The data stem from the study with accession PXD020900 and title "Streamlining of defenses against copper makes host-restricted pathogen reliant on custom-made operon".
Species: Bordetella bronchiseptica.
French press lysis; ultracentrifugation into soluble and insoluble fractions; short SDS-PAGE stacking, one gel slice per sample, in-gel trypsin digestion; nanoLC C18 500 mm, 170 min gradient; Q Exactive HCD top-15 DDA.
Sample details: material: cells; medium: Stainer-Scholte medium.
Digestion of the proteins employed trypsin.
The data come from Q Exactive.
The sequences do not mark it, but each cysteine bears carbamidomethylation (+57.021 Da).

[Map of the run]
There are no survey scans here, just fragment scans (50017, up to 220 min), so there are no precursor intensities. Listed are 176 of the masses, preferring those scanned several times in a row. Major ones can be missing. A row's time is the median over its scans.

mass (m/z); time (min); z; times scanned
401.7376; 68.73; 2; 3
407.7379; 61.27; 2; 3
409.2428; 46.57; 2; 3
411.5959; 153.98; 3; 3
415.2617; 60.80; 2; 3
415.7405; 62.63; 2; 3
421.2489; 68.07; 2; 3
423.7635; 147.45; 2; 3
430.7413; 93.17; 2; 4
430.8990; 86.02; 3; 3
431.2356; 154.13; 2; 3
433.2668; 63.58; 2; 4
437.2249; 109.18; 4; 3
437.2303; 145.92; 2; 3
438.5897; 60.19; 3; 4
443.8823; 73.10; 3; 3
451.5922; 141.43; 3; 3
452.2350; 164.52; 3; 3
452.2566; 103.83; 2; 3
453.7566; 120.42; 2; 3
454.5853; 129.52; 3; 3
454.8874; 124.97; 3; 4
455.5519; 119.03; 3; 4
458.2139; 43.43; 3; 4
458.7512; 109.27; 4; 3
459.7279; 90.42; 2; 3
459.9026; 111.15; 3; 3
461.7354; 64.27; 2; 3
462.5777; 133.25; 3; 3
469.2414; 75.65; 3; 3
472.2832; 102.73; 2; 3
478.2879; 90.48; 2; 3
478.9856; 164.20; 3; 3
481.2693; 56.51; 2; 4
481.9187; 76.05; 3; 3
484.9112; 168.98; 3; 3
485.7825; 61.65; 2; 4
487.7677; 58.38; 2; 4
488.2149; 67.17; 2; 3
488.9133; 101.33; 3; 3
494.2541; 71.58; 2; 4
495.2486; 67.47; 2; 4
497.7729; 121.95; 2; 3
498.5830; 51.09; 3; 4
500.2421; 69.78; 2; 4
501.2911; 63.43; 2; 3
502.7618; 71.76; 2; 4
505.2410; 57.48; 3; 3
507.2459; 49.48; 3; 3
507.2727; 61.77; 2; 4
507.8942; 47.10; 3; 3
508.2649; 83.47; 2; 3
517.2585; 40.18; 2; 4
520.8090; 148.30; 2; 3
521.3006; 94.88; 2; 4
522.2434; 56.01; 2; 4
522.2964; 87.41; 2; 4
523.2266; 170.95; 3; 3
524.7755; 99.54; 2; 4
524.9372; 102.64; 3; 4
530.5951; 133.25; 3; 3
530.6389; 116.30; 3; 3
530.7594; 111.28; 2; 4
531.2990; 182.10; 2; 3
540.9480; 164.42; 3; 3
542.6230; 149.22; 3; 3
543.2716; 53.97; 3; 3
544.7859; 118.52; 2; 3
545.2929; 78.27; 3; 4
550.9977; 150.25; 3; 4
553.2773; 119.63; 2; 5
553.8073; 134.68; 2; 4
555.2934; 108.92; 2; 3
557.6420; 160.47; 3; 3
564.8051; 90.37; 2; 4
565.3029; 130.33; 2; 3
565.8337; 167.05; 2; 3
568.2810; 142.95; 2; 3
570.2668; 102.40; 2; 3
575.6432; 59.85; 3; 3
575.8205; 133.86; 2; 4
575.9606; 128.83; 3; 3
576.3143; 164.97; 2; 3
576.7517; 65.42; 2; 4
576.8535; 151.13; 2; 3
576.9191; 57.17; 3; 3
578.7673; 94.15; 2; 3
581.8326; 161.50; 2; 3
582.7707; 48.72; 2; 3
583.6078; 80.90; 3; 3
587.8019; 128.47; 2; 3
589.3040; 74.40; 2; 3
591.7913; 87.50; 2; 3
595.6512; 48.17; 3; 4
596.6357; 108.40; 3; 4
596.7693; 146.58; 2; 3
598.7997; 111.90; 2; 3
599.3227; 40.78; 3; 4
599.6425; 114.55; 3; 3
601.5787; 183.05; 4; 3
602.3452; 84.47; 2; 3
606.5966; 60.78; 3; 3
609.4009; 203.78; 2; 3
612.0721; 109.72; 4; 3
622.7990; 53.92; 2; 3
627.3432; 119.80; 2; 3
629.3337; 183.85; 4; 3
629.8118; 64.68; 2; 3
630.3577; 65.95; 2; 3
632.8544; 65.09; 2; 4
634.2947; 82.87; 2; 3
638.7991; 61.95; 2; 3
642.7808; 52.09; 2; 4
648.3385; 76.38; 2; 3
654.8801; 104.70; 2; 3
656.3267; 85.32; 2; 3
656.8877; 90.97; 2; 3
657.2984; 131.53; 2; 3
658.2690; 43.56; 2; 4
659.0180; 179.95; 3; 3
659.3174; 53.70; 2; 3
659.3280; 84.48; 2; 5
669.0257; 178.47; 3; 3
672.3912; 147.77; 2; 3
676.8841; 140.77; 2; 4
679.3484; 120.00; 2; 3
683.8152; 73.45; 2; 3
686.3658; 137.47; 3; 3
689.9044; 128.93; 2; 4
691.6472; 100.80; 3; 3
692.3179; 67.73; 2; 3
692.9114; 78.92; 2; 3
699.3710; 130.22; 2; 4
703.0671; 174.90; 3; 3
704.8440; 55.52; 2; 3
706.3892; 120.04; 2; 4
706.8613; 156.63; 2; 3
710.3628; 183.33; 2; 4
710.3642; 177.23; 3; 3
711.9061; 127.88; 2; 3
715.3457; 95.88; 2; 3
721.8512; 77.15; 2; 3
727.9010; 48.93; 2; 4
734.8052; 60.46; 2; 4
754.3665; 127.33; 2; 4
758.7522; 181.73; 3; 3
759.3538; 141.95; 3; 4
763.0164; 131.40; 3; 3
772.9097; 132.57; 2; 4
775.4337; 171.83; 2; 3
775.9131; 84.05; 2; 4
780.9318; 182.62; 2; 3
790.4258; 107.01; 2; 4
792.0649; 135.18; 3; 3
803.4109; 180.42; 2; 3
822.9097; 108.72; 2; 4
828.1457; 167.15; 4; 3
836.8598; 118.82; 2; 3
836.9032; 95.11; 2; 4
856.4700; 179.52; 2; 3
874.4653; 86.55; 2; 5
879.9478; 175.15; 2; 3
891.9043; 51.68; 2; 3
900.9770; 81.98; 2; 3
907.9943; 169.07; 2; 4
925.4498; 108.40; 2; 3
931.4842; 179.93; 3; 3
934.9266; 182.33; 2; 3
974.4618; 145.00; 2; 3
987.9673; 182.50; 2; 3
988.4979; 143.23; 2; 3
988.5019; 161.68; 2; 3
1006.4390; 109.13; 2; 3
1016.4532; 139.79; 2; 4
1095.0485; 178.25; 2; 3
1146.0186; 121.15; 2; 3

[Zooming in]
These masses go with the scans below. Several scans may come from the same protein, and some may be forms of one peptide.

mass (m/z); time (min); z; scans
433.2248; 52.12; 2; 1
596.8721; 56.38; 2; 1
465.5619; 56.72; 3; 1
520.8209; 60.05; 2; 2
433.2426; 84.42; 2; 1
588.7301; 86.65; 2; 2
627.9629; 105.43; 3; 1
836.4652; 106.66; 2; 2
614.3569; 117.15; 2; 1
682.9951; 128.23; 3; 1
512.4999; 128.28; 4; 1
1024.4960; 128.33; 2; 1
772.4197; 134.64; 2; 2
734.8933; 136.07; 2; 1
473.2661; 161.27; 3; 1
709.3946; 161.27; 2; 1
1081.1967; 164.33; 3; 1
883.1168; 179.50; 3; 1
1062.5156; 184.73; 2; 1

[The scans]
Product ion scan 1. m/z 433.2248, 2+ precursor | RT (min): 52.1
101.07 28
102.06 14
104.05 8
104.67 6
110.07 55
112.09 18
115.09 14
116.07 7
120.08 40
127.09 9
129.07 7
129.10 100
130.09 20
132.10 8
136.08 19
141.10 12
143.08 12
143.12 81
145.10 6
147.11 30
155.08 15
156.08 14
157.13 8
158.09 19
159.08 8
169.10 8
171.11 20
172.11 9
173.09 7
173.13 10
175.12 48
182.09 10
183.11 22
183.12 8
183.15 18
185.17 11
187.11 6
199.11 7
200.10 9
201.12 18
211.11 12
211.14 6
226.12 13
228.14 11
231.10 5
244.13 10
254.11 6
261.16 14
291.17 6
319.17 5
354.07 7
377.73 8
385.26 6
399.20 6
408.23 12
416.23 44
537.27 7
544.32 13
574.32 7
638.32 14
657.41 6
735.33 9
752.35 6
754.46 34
Peptide: LNTEFNK
Match confidence: confident
Also possible: none in contention
Explained peaks:
- y1-H2O, 129.10
- Imm-F, 120.08
- y1, 147.11
- y1-NH3, 130.09
- y5, 638.32
- y2, 261.16
- Imm-E, 102.06
- b2-NH3, 211.11
- y3, 408.23
- b2, 228.14
- y2-NH3, 244.13
- y6-NH3, 735.33
- y4, 537.27
- y6, 752.35
Probably co-isolated: AVQAATPLKPSGR [z=3] - b2 171.11, y1 175.12, y3 319.17, y4 416.23, y5 544.32, y6 657.41, y7 754.46

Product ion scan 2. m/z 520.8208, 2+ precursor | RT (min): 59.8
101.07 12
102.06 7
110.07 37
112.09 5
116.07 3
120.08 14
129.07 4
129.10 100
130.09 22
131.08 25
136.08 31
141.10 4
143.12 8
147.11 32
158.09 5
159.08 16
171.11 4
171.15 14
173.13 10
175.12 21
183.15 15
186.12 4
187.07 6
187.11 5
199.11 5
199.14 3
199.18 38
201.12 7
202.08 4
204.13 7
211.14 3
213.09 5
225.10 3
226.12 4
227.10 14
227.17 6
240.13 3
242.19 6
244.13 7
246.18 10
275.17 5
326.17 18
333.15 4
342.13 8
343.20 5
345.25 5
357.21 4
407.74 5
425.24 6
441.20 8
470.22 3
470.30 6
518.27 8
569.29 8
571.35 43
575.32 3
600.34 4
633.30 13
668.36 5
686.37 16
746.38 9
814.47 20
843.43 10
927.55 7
Peptide: ILKDPEVVK
Match confidence: confident
Also possible: none in contention
Explained peaks:
- y1-H2O, 129.10
- y5, 571.35
- a2, 199.18
- y1, 147.11
- y1-NH3, 130.09
- y7, 814.47
- PEV internal, 326.17
- y6, 686.37
- y2, 246.18
- DPE internal, 342.13
- DPEV internal, 441.20
- y8, 927.55
- Imm-E, 102.06
- b2, 227.17
- b4, 470.30
- PEVV internal, 425.24
- y7 2+, 407.74
- b5-H2O 2+, 275.17
- y3, 345.25
- y6-H2O, 668.36
- LKD internal, 357.21
- KDPE internal, 470.22

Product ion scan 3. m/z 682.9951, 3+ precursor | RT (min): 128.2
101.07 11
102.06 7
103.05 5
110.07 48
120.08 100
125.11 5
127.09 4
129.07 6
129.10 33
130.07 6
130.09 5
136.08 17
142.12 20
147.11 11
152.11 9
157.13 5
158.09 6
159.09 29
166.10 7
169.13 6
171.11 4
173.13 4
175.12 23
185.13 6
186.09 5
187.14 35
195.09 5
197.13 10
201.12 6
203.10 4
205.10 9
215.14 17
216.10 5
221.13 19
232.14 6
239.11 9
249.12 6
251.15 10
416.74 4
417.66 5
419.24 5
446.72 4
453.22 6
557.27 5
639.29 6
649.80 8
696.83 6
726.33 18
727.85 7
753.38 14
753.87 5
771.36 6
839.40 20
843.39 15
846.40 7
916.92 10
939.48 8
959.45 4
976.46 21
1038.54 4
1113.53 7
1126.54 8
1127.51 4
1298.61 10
Peptide: LTFGSSGVGGAHHLSGEMFR
Match confidence: confident
Also possible: none in contention
Explained peaks:
- Imm-F, 120.08
- Imm-H, 110.07
- a2, 187.14
- y1, 175.12
- y8, 976.46
- y7, 839.40
- TF-CO internal, 221.13
- y6, 726.33
- b2, 215.14
- y17 2+, 843.39
- GA-CO internal, 101.07
- y12, 1298.61
- b2-H2O, 197.13
- y18 2+, 916.92
- HL internal, 251.15
- FG internal, 205.10
- y12 2+, 649.80
- Imm-E, 102.06
- y9, 1113.53
- y14 2+, 727.85
- y15 2+, 771.36
- TF internal, 249.12
- y3, 453.22
- GA internal, 129.07
- y1-NH3, 158.09
- LS internal, 201.12
- y5, 639.29
- GGA internal, 186.09
- y9 2+, 557.27
- LS-CO internal, 173.13
- y8-NH3, 959.45

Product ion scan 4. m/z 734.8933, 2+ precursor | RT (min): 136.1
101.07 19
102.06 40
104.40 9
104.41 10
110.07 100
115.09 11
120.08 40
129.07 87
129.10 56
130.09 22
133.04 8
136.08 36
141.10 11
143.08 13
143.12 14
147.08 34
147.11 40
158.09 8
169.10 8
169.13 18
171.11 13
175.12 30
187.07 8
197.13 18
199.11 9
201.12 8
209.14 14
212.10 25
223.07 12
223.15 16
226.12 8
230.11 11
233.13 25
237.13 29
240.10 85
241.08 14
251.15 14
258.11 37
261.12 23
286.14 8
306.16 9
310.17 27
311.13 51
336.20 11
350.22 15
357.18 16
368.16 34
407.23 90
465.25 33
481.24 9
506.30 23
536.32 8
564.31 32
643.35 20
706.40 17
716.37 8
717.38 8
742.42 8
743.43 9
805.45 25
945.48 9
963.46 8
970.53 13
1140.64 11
Peptide: EQAGIDIVHVPYK
Match confidence: confident
Also possible: none in contention
Explained peaks:
- Imm-H, 110.07
- y3, 407.23
- AG internal, 129.07
- b2-H2O, 240.10
- y1-H2O, 129.10
- b3-H2O, 311.13
- y1, 147.11
- a1, 102.06
- b2, 258.11
- Imm-Y, 136.08
- b4-H2O, 368.16
- DIVH internal, 465.25
- VH internal, 237.13
- y2, 310.17
- PY-CO internal, 233.13
- PY internal, 261.12
- y4, 506.30
- y1-NH3, 130.09
- y5, 643.35
- Imm-Q, 101.07
- VP-CO internal, 169.13
- VP internal, 197.13
- AGID internal, 357.18
- IVH internal, 350.22
- VH-CO internal, 209.14
- b2-NH3, 241.08
- GI-CO internal, 143.12
- GI internal, 171.11
- y8, 970.53
- VHV internal, 336.20
- y10, 1140.64
- a2, 230.11
- b9-H2O, 945.48
- b5-H2O, 481.24
- y6, 742.42
- GID internal, 286.14

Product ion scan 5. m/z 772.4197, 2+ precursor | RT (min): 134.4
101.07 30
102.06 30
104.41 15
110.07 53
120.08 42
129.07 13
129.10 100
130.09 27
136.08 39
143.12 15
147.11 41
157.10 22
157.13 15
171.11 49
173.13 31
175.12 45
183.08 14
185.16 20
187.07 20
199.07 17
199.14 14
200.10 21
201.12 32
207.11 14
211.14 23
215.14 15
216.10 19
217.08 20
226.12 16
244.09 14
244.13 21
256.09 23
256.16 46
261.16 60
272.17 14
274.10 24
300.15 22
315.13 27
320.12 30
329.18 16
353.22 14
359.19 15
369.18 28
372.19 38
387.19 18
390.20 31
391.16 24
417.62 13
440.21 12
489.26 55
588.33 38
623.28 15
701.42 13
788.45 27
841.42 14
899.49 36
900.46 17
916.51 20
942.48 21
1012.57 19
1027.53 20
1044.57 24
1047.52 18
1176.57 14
Peptide: LGESLQQSIVVENK
Match confidence: confident
Also possible: none in contention
Explained peaks:
- y1-H2O, 129.10
- y2, 261.16
- y4, 489.26
- b2, 171.11
- y1, 147.11
- y3-H2O, 372.19
- y5, 588.33
- y8-NH3, 899.49
- y3, 390.20
- Imm-Q, 101.07
- Imm-E, 102.06
- b4-H2O, 369.18
- y7, 788.45
- y1-NH3, 130.09
- y9, 1044.57
- GES internal, 274.10
- GES-H2O internal, 256.09
- b3, 300.15
- y2-NH3, 244.13
- y8, 916.51
- y9-NH3, 1027.53
- b4, 387.19
- SLQ internal, 329.18
- a4, 359.19
- a2, 143.12
- y6, 701.42

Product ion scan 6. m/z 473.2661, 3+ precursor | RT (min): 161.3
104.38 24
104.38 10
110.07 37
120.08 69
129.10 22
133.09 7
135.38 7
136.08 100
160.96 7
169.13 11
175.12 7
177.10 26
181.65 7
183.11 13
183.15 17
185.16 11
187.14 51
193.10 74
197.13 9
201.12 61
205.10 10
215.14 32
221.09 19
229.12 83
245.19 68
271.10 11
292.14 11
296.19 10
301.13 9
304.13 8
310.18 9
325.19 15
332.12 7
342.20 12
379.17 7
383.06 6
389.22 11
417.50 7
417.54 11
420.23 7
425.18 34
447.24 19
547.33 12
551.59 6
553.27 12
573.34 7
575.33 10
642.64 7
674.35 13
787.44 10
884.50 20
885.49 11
Peptide: GYTLVPLNLHYK
Match confidence: confident
Also possible: none in contention
Explained peaks:
- Imm-Y, 136.08
- a2, 193.10
- Imm-H, 110.07
- y1-H2O, 129.10
- y7, 884.50
- b2, 221.09
- y3, 447.24
- PLN internal, 325.19
- y5, 674.35
- PLNLH internal, 575.33
- y6, 787.44
- y2, 310.18
- b3-H2O, 304.13

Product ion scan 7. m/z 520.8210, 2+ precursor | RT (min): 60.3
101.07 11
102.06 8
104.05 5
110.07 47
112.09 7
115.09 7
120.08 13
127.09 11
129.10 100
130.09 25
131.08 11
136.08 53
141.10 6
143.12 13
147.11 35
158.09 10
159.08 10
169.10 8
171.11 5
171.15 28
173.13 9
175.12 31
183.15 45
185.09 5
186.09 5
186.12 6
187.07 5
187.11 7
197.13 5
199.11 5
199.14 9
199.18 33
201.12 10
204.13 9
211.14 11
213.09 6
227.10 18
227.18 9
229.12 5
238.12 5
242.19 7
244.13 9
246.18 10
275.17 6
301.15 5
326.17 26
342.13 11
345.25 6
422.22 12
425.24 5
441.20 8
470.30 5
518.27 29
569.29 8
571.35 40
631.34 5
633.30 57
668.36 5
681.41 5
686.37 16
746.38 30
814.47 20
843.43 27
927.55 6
The same precursor as scan 2. Recurring here: scan 2's b4, y1, y2, y3, y5, y6, y7 and y8.
Peptide: ILKDPEVVK
Match confidence: confident
Also possible: none in contention
Explained peaks:
- y1-H2O, 129.10
- y5, 571.35
- y1, 147.11
- a2, 199.18
- PEV internal, 326.17
- y1-NH3, 130.09
- y7, 814.47
- y6, 686.37
- DPE internal, 342.13
- y2, 246.18
- b2, 227.18
- DPEV internal, 441.20
- Imm-E, 102.06
- y3, 345.25
- b5-H2O 2+, 275.17
- y8, 927.55
- b4, 470.30
- y6-H2O, 668.36
- PEVV internal, 425.24

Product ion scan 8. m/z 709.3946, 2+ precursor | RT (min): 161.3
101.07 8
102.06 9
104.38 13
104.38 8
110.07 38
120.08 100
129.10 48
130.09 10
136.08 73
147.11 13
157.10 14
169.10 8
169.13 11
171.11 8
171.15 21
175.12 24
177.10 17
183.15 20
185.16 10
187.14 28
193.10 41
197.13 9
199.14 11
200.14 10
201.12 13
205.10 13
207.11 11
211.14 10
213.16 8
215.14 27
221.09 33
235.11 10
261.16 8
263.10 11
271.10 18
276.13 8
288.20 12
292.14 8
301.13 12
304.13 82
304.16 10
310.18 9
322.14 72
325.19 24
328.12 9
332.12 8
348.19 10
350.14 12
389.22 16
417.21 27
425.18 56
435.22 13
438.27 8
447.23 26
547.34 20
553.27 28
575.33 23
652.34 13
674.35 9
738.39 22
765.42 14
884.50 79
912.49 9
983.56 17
The same neutral mass as scan 6, in a different charge state and at about the same time. Shared peaks include scan 6's b2, y2, y3, y5 and y7.
Peptide: GYTLVPLNLHYK
Match confidence: confident
Also possible: none in contention
Explained peaks:
- b3-H2O, 304.13
- y7, 884.50
- Imm-Y, 136.08
- b3, 322.14
- y1-H2O, 129.10
- a2, 193.10
- Imm-H, 110.07
- b2, 221.09
- b4-H2O, 417.21
- y3, 447.23
- PLN internal, 325.19
- PLNLH internal, 575.33
- PLNLHY internal, 738.39
- y8, 983.56
- b4, 435.22
- y1, 147.11
- y1-NH3, 130.09
- y5, 674.35
- y2, 310.18
- PLNL internal, 438.27

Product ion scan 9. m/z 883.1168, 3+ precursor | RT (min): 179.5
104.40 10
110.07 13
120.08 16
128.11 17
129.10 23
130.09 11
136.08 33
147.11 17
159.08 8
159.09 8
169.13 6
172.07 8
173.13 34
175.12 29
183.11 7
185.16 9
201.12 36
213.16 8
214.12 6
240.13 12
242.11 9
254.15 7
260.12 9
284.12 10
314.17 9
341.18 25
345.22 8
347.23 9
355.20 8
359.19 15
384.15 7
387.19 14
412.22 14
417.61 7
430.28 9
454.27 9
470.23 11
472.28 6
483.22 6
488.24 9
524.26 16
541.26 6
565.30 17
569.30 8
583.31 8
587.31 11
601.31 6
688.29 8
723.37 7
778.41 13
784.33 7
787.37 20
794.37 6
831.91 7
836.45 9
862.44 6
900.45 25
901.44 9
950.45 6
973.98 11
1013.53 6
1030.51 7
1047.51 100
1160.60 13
Peptide: no peptide assigned

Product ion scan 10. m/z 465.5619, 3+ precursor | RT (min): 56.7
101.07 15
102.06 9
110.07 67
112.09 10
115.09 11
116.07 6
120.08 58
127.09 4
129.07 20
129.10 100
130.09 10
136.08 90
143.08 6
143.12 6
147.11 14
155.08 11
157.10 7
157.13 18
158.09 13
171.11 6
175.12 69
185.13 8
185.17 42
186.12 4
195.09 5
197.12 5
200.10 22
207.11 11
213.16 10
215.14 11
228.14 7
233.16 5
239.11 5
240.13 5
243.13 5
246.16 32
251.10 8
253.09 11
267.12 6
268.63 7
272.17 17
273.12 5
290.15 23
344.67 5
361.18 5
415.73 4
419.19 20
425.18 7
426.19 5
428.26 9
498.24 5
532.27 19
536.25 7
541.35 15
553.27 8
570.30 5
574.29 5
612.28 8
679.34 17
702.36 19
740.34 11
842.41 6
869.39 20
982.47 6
Peptide: KATHDYFIEDR
Match confidence: confident
Also possible: none in contention
Explained peaks:
- Imm-Y, 136.08
- y1, 175.12
- Imm-H, 110.07
- Imm-F, 120.08
- y2, 290.15
- y3, 419.19
- y4, 532.27
- y5, 679.34
- y1-NH3, 158.09
- HD internal, 253.09
- IE-CO internal, 215.14
- Imm-R-NH3, 112.09
- Imm-E, 102.06
- b5, 553.27
- b5-NH3, 536.25
- b5-NH3 2+, 268.63
- ATHD internal, 425.18
- y6, 842.41
- TH internal, 239.11
- IE internal, 243.13
- y2-NH3, 273.12
Probably co-isolated: IVGAAIEQNHDAR [z=3] - b2 213.16, y2 246.16, y3 361.18, y4 498.24, y5 612.28, y6 740.34, y7 869.39, y8 982.47

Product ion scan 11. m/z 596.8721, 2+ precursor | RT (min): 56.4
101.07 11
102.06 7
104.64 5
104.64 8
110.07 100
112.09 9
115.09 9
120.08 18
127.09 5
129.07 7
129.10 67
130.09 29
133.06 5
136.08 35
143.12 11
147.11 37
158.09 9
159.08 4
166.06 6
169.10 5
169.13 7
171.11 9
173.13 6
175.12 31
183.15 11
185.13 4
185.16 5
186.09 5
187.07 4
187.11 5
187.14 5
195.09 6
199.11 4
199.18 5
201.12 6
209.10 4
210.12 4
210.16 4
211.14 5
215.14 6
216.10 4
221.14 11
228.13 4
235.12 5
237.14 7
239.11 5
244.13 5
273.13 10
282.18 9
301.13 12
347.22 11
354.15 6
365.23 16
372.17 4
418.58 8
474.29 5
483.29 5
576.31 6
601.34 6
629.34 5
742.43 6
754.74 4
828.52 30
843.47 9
Peptide: KVHPIAVTSLK
Match confidence: leaning
Also possible: none in contention
Explained peaks:
- Imm-H, 110.07
- y1-H2O, 129.10
- y1, 147.11
- y8, 828.52
- y1-NH3, 130.09
- b3, 365.23
- b3-H2O, 347.22
- PIA internal, 282.18
- y9-H2O 2+, 474.29
- y9 2+, 483.29
- b2-NH3, 211.14
- b2-H2O, 210.16

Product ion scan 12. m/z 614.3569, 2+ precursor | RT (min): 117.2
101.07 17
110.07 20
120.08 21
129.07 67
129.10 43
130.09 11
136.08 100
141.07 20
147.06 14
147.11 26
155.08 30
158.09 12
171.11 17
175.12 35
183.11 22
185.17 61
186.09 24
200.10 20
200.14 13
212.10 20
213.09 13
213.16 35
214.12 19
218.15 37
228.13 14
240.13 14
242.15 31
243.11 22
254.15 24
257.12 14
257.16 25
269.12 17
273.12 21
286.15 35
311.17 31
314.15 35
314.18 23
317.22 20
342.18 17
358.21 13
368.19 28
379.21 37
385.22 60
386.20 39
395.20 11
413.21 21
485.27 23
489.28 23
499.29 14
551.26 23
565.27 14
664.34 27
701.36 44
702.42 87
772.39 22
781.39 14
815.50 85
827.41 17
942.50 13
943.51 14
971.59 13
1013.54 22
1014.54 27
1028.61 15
Peptide: AGAGGVIGTNLVAK
Match confidence: confident
Also possible: none in contention
Explained peaks:
- y7, 702.42
- y8, 815.50
- b2, 129.07
- a6, 385.22
- y1-H2O, 129.10
- IGTN internal, 386.20
- y2, 218.15
- b5, 314.15
- a5, 286.15
- y1, 147.11
- GAG internal, 186.09
- GAGG internal, 243.11
- GTN internal, 273.12
- b6, 413.21
- y3, 317.22
- b3, 200.10
- GGV internal, 214.12
- a2, 101.07
- y11, 1028.61
- b4, 257.12
- b10-NH3, 781.39
- y2-H2O, 200.14
- y10, 971.59
- y1-NH3, 130.09
- b6-H2O, 395.20

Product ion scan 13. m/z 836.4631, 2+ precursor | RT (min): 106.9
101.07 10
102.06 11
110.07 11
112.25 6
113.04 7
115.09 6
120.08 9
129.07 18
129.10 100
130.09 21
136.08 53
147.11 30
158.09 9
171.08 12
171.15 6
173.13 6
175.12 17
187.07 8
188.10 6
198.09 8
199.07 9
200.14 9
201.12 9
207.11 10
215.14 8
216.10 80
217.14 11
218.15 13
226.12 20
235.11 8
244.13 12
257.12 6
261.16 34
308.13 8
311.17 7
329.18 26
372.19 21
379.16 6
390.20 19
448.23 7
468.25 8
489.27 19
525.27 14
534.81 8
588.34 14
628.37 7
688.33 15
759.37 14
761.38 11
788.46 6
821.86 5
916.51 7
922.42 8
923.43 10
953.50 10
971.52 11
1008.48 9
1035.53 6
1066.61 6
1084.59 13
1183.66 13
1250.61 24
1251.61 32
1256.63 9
Against scan 5, the neutral mass is about 128.09 Da heavier. Shared peaks include that scan's y1, y2, y3, y4, y5, y7 and y8.
Peptide: KLGESLQQSIVVENK
Match confidence: confident
Also possible: none in contention
Explained peaks:
- y1-H2O, 129.10
- y2, 261.16
- y1, 147.11
- SLQ internal, 329.18
- y3-H2O, 372.19
- y1-NH3, 130.09
- y3, 390.20
- y4, 489.27
- y5, 588.34
- b11, 1183.66
- b10, 1084.59
- y2-NH3, 244.13
- b9, 971.52
- Imm-E, 102.06
- Imm-Q, 101.07
- b9-H2O, 953.50
- b6, 628.37
- y8, 916.51
- SLQ-H2O internal, 311.17
- b10-H2O, 1066.61
- y7, 788.46

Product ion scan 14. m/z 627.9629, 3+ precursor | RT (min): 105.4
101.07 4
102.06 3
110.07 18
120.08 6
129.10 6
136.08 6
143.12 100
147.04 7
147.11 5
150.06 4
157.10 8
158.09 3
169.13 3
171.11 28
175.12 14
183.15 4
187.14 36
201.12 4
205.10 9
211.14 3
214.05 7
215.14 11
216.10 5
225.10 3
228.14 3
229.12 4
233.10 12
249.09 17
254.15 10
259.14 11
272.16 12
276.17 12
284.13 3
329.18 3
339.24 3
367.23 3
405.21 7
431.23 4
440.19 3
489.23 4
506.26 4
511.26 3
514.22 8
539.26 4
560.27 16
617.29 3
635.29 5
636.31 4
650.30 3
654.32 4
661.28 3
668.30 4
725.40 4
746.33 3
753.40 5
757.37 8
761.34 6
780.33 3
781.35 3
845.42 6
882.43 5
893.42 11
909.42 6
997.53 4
Peptide: none found

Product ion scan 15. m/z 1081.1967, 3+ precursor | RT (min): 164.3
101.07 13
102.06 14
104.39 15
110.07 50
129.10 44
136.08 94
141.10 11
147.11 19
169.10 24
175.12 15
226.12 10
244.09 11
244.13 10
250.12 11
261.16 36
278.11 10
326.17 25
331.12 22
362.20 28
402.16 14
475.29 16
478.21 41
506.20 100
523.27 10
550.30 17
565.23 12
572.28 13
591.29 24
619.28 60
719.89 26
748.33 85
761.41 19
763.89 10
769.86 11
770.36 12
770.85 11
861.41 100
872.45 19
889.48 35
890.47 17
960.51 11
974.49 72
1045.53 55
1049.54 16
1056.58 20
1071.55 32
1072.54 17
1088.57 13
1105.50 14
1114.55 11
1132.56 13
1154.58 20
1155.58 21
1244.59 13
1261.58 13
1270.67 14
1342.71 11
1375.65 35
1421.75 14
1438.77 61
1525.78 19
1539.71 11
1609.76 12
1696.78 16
Peptide: none found

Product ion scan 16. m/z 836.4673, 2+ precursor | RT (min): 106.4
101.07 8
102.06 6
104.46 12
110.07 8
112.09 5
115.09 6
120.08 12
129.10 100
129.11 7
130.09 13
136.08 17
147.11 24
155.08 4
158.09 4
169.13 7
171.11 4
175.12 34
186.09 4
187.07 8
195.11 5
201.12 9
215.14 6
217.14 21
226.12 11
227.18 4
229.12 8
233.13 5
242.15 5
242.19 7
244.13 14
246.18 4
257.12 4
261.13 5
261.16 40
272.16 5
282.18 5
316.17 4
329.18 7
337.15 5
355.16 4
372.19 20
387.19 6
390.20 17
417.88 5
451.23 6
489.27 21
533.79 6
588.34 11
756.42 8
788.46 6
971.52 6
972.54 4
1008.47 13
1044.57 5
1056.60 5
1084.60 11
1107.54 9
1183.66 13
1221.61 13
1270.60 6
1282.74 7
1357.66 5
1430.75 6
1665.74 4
The same precursor as scan 13. Recurring here: that scan's b10, b11, y1, y2, y3, y4, y5 and y7.
Peptide: KLGESLQQSIVVENK
Match confidence: confident
Also possible: none in contention
Explained peaks:
- y1-H2O, 129.10
- y2, 261.16
- y1, 147.11
- y4, 489.27
- y3-H2O, 372.19
- y3, 390.20
- y2-NH3, 244.13
- y1-NH3, 130.09
- b11, 1183.66
- b10, 1084.60
- y5, 588.34
- Imm-Q, 101.07
- b7, 756.42
- b2, 242.19
- SLQ internal, 329.18
- b12, 1282.74
- y13, 1430.75
- y7, 788.46
- b9, 971.52
- b10-H2O 2+, 533.79
- Imm-E, 102.06
- LGES internal, 387.19
- y9, 1044.57
- b3-NH3, 282.18
Probably co-isolated: MIASYVGENKEFER [z=2] - y1 175.12, b3 316.17, y3 451.23, y8 1008.47, y9 1107.54

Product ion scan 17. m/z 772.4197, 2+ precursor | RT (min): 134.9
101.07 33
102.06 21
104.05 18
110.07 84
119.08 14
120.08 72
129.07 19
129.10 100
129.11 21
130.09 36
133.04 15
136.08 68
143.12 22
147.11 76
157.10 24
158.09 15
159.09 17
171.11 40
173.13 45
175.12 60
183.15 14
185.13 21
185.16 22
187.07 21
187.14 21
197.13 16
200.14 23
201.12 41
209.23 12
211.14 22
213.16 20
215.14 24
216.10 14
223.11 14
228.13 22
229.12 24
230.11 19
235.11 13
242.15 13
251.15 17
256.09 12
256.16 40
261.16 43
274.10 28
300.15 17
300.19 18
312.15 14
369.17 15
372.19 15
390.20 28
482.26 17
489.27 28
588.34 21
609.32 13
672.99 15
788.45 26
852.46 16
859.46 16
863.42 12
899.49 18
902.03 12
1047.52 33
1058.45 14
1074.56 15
The same precursor as scan 5. The peaks in common include that scan's b2, b3, y1, y2, y3, y4, y5 and y7.
Peptide: LGESLQQSIVVENK
Match confidence: confident
Also possible: none in contention
Explained peaks:
- y1-H2O, 129.10
- y1, 147.11
- y2, 261.16
- b2, 171.11
- y1-NH3, 130.09
- Imm-Q, 101.07
- y3, 390.20
- GES internal, 274.10
- y4, 489.27
- y7, 788.45
- a2, 143.12
- y5, 588.34
- Imm-E, 102.06
- y8-NH3, 899.49
- SIV internal, 300.19
- b3, 300.15
- b5-H2O, 482.26
- b4-H2O, 369.17
- y3-H2O, 372.19
- GES-H2O internal, 256.09

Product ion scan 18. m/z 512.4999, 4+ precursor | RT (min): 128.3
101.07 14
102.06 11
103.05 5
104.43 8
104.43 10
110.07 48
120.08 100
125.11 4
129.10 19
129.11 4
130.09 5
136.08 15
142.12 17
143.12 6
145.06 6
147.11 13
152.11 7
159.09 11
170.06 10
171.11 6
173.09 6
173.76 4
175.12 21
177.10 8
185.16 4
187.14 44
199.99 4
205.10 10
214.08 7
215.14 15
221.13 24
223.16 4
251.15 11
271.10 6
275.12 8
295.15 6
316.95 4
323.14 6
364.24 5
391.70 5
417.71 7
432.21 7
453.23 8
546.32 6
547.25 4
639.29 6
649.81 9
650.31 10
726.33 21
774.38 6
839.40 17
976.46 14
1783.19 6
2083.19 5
Same neutral mass as scan 3, at another charge and at about the same time. Shared peaks include that scan's b2, y1, y3, y5, y6, y7, y8 and y12 2+.
Peptide: LTFGSSGVGGAHHLSGEMFR
Match confidence: fairly confident
Also possible: none in contention
Explained peaks:
- Imm-F, 120.08
- Imm-H, 110.07
- a2, 187.14
- y1, 175.12
- y6, 726.33
- y7, 839.40
- b2, 215.14
- y8, 976.46
- HL internal, 251.15
- Imm-E, 102.06
- b7, 650.31
- FG internal, 205.10
- y12 2+, 649.81
- FG-CO internal, 177.10
- HH internal, 275.12
- y3, 453.23
- GGAH internal, 323.14
- GS internal, 145.06
- y5, 639.29
- HL-CO internal, 223.16

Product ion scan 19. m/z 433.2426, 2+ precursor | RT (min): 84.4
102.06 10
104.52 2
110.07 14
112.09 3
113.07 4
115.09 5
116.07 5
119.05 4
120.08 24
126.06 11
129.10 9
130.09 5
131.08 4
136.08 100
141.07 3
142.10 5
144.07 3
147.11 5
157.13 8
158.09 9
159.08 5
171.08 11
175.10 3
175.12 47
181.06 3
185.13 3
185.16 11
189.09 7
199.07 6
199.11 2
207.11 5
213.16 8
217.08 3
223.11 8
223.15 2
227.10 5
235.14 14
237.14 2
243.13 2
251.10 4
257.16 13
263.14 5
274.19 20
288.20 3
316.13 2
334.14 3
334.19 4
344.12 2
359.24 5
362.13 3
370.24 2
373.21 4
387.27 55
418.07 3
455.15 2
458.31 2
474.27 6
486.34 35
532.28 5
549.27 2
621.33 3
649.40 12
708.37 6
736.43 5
Peptide: ESYVIVR
Match confidence: confident
Also possible: none in contention
Explained peaks:
- Imm-Y, 136.08
- y3, 387.27
- y1, 175.12
- y4, 486.34
- y2, 274.19
- YV-CO internal, 235.14
- y2-NH3, 257.16
- y5, 649.40
- VI-CO internal, 185.16
- a1, 102.06
- y1-NH3, 158.09
- VI internal, 213.16
- SY-CO internal, 223.11
- a2, 189.09
- b2-H2O, 199.07
- YV internal, 263.14
- y6, 736.43
- SY internal, 251.10
- Imm-R-NH3, 112.09
- b2, 217.08
- b3-H2O, 362.13
- y3-NH3, 370.24

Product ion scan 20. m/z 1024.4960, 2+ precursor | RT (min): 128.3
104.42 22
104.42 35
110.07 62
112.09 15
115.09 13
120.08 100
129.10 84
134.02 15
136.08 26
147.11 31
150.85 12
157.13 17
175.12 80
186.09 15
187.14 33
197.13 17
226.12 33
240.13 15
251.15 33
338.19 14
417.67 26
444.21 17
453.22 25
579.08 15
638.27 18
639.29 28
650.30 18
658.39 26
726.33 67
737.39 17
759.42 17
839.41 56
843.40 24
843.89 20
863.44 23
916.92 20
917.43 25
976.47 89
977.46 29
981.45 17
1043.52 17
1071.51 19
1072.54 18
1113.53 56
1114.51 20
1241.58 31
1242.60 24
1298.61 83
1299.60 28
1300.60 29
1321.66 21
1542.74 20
Peptide: LTFGSSGVGGAHHLSGEMFR via the M+1 peak
Match confidence: confident
Also possible: none in contention
Explained peaks:
- Imm-F, 120.08
- y8, 976.47
- y12, 1298.61
- y1, 175.12
- y6, 726.33
- Imm-H, 110.07
- y9, 1113.53
- y7, 839.41
- HL internal, 251.15
- a2, 187.14
- y11, 1241.58
- y5, 639.29
- y3, 453.22
- y17 2+, 843.40
- b10, 863.44
- b14, 1321.66
- y18 2+, 916.92
- b12, 1071.51
- b7, 650.30
- a12, 1043.52
- b2-H2O, 197.13
- Imm-R-NH3, 112.09
- GGA internal, 186.09

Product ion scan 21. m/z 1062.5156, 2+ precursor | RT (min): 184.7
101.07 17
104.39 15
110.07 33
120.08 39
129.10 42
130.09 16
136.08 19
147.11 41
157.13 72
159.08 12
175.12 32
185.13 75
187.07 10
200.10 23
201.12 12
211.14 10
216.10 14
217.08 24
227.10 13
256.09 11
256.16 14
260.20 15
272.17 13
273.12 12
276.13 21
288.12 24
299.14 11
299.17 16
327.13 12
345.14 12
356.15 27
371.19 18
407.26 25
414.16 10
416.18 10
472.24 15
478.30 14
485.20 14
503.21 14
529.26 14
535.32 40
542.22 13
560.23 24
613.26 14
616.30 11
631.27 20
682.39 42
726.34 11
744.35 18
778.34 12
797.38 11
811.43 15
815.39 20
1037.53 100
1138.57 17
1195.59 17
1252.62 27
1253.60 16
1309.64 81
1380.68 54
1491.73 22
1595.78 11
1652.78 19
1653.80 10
Peptide: AIADTGSQAGGGTPEEFGAFIK
Match confidence: confident
Also possible: none in contention
Explained peaks:
- y9, 1037.53
- y13, 1309.64
- b2, 185.13
- a2, 157.13
- y14, 1380.68
- y1-H2O, 129.10
- y6, 682.39
- y1, 147.11
- y5, 535.32
- Imm-F, 120.08
- PEE internal, 356.15
- y12, 1252.62
- y3, 407.26
- DT internal, 217.08
- PEEFG internal, 560.23
- ADT internal, 288.12
- QA internal, 200.10
- FGA internal, 276.13
- b9, 815.39
- PEEFGA internal, 631.27
- y17, 1652.78
- b8, 744.35
- b4, 371.19
- y11, 1195.59
- Imm-Q, 101.07
- y10, 1138.57
- y1-NH3, 130.09
- b5, 472.24
- y2, 260.20
- y7, 811.43
- y4, 478.30
- PEEF internal, 503.21
- b3, 256.16
- SQ internal, 216.10
- b6, 529.26
- PE internal, 227.10
- ADTG internal, 345.14
- TG internal, 159.08
- GSQ internal, 273.12
- b9-H2O, 797.38
- y16, 1595.78
- b8-H2O, 726.34
- AD internal, 187.07

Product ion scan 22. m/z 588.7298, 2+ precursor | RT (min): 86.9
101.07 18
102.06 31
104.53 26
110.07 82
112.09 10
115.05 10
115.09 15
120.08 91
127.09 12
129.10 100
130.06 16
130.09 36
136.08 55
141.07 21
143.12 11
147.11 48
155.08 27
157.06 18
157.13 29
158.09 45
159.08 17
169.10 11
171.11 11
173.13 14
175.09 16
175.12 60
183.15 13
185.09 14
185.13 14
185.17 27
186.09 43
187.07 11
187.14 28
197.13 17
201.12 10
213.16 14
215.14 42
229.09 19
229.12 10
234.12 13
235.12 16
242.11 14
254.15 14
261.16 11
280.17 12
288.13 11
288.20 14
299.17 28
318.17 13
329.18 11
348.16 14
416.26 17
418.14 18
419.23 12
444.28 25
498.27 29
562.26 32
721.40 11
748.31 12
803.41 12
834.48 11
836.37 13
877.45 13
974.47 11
Peptide: no reliable match

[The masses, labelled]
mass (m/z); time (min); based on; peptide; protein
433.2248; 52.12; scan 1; LNTEFNK; Exported protein (A0A0H3LTI6)
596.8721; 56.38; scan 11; KVHPIAVTSLK (uncertain); Exported protein (A0A0H3LTI6), if the peptide is right
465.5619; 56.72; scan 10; KATHDYFIEDR; smpB
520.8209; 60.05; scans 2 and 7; ILKDPEVVK; Exported protein (A0A0H3LTI6)
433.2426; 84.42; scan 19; ESYVIVR; smpB
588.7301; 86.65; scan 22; unlabelled; -
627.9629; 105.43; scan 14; unlabelled; -
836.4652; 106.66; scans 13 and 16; KLGESLQQSIVVENK; Exported protein (A0A0H3LTI6)
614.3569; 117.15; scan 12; AGAGGVIGTNLVAK; Exported protein (A0A0H3LTI6)
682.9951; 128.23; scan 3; LTFGSSGVGGAHHLSGEMFR; Exported protein (A0A0H3LTI6)
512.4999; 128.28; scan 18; LTFGSSGVGGAHHLSGEMFR; Exported protein (A0A0H3LTI6)
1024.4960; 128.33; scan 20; LTFGSSGVGGAHHLSGEMFR via the M+1 peak; Exported protein (A0A0H3LTI6)
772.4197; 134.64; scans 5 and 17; LGESLQQSIVVENK; Exported protein (A0A0H3LTI6)
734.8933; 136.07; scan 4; EQAGIDIVHVPYK; Exported protein (A0A0H3LTI6)
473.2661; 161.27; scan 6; GYTLVPLNLHYK; smpB
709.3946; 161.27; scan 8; GYTLVPLNLHYK; smpB
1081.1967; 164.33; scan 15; unlabelled; -
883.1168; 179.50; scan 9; unlabelled; -
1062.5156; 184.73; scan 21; AIADTGSQAGGGTPEEFGAFIK; Exported protein (A0A0H3LTI6)

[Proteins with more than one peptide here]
- Scans 1, 2, 3, 4, 5, 7, 12, 13, 16, 17, 18, 20 and 21: 8 peptides of Exported protein (BB4843, A0A0H3LTI6). These scans cover residues 57-85, 157-189 and 272-309 of its 327 residues. Scan 11 may belong here too.
- Scans 6, 8, 10 and 19: 3 peptides of SsrA-binding protein (smpB, Q7WJ73). These scans cover residues 8-18, 42-48 and 97-108 of its 155 residues.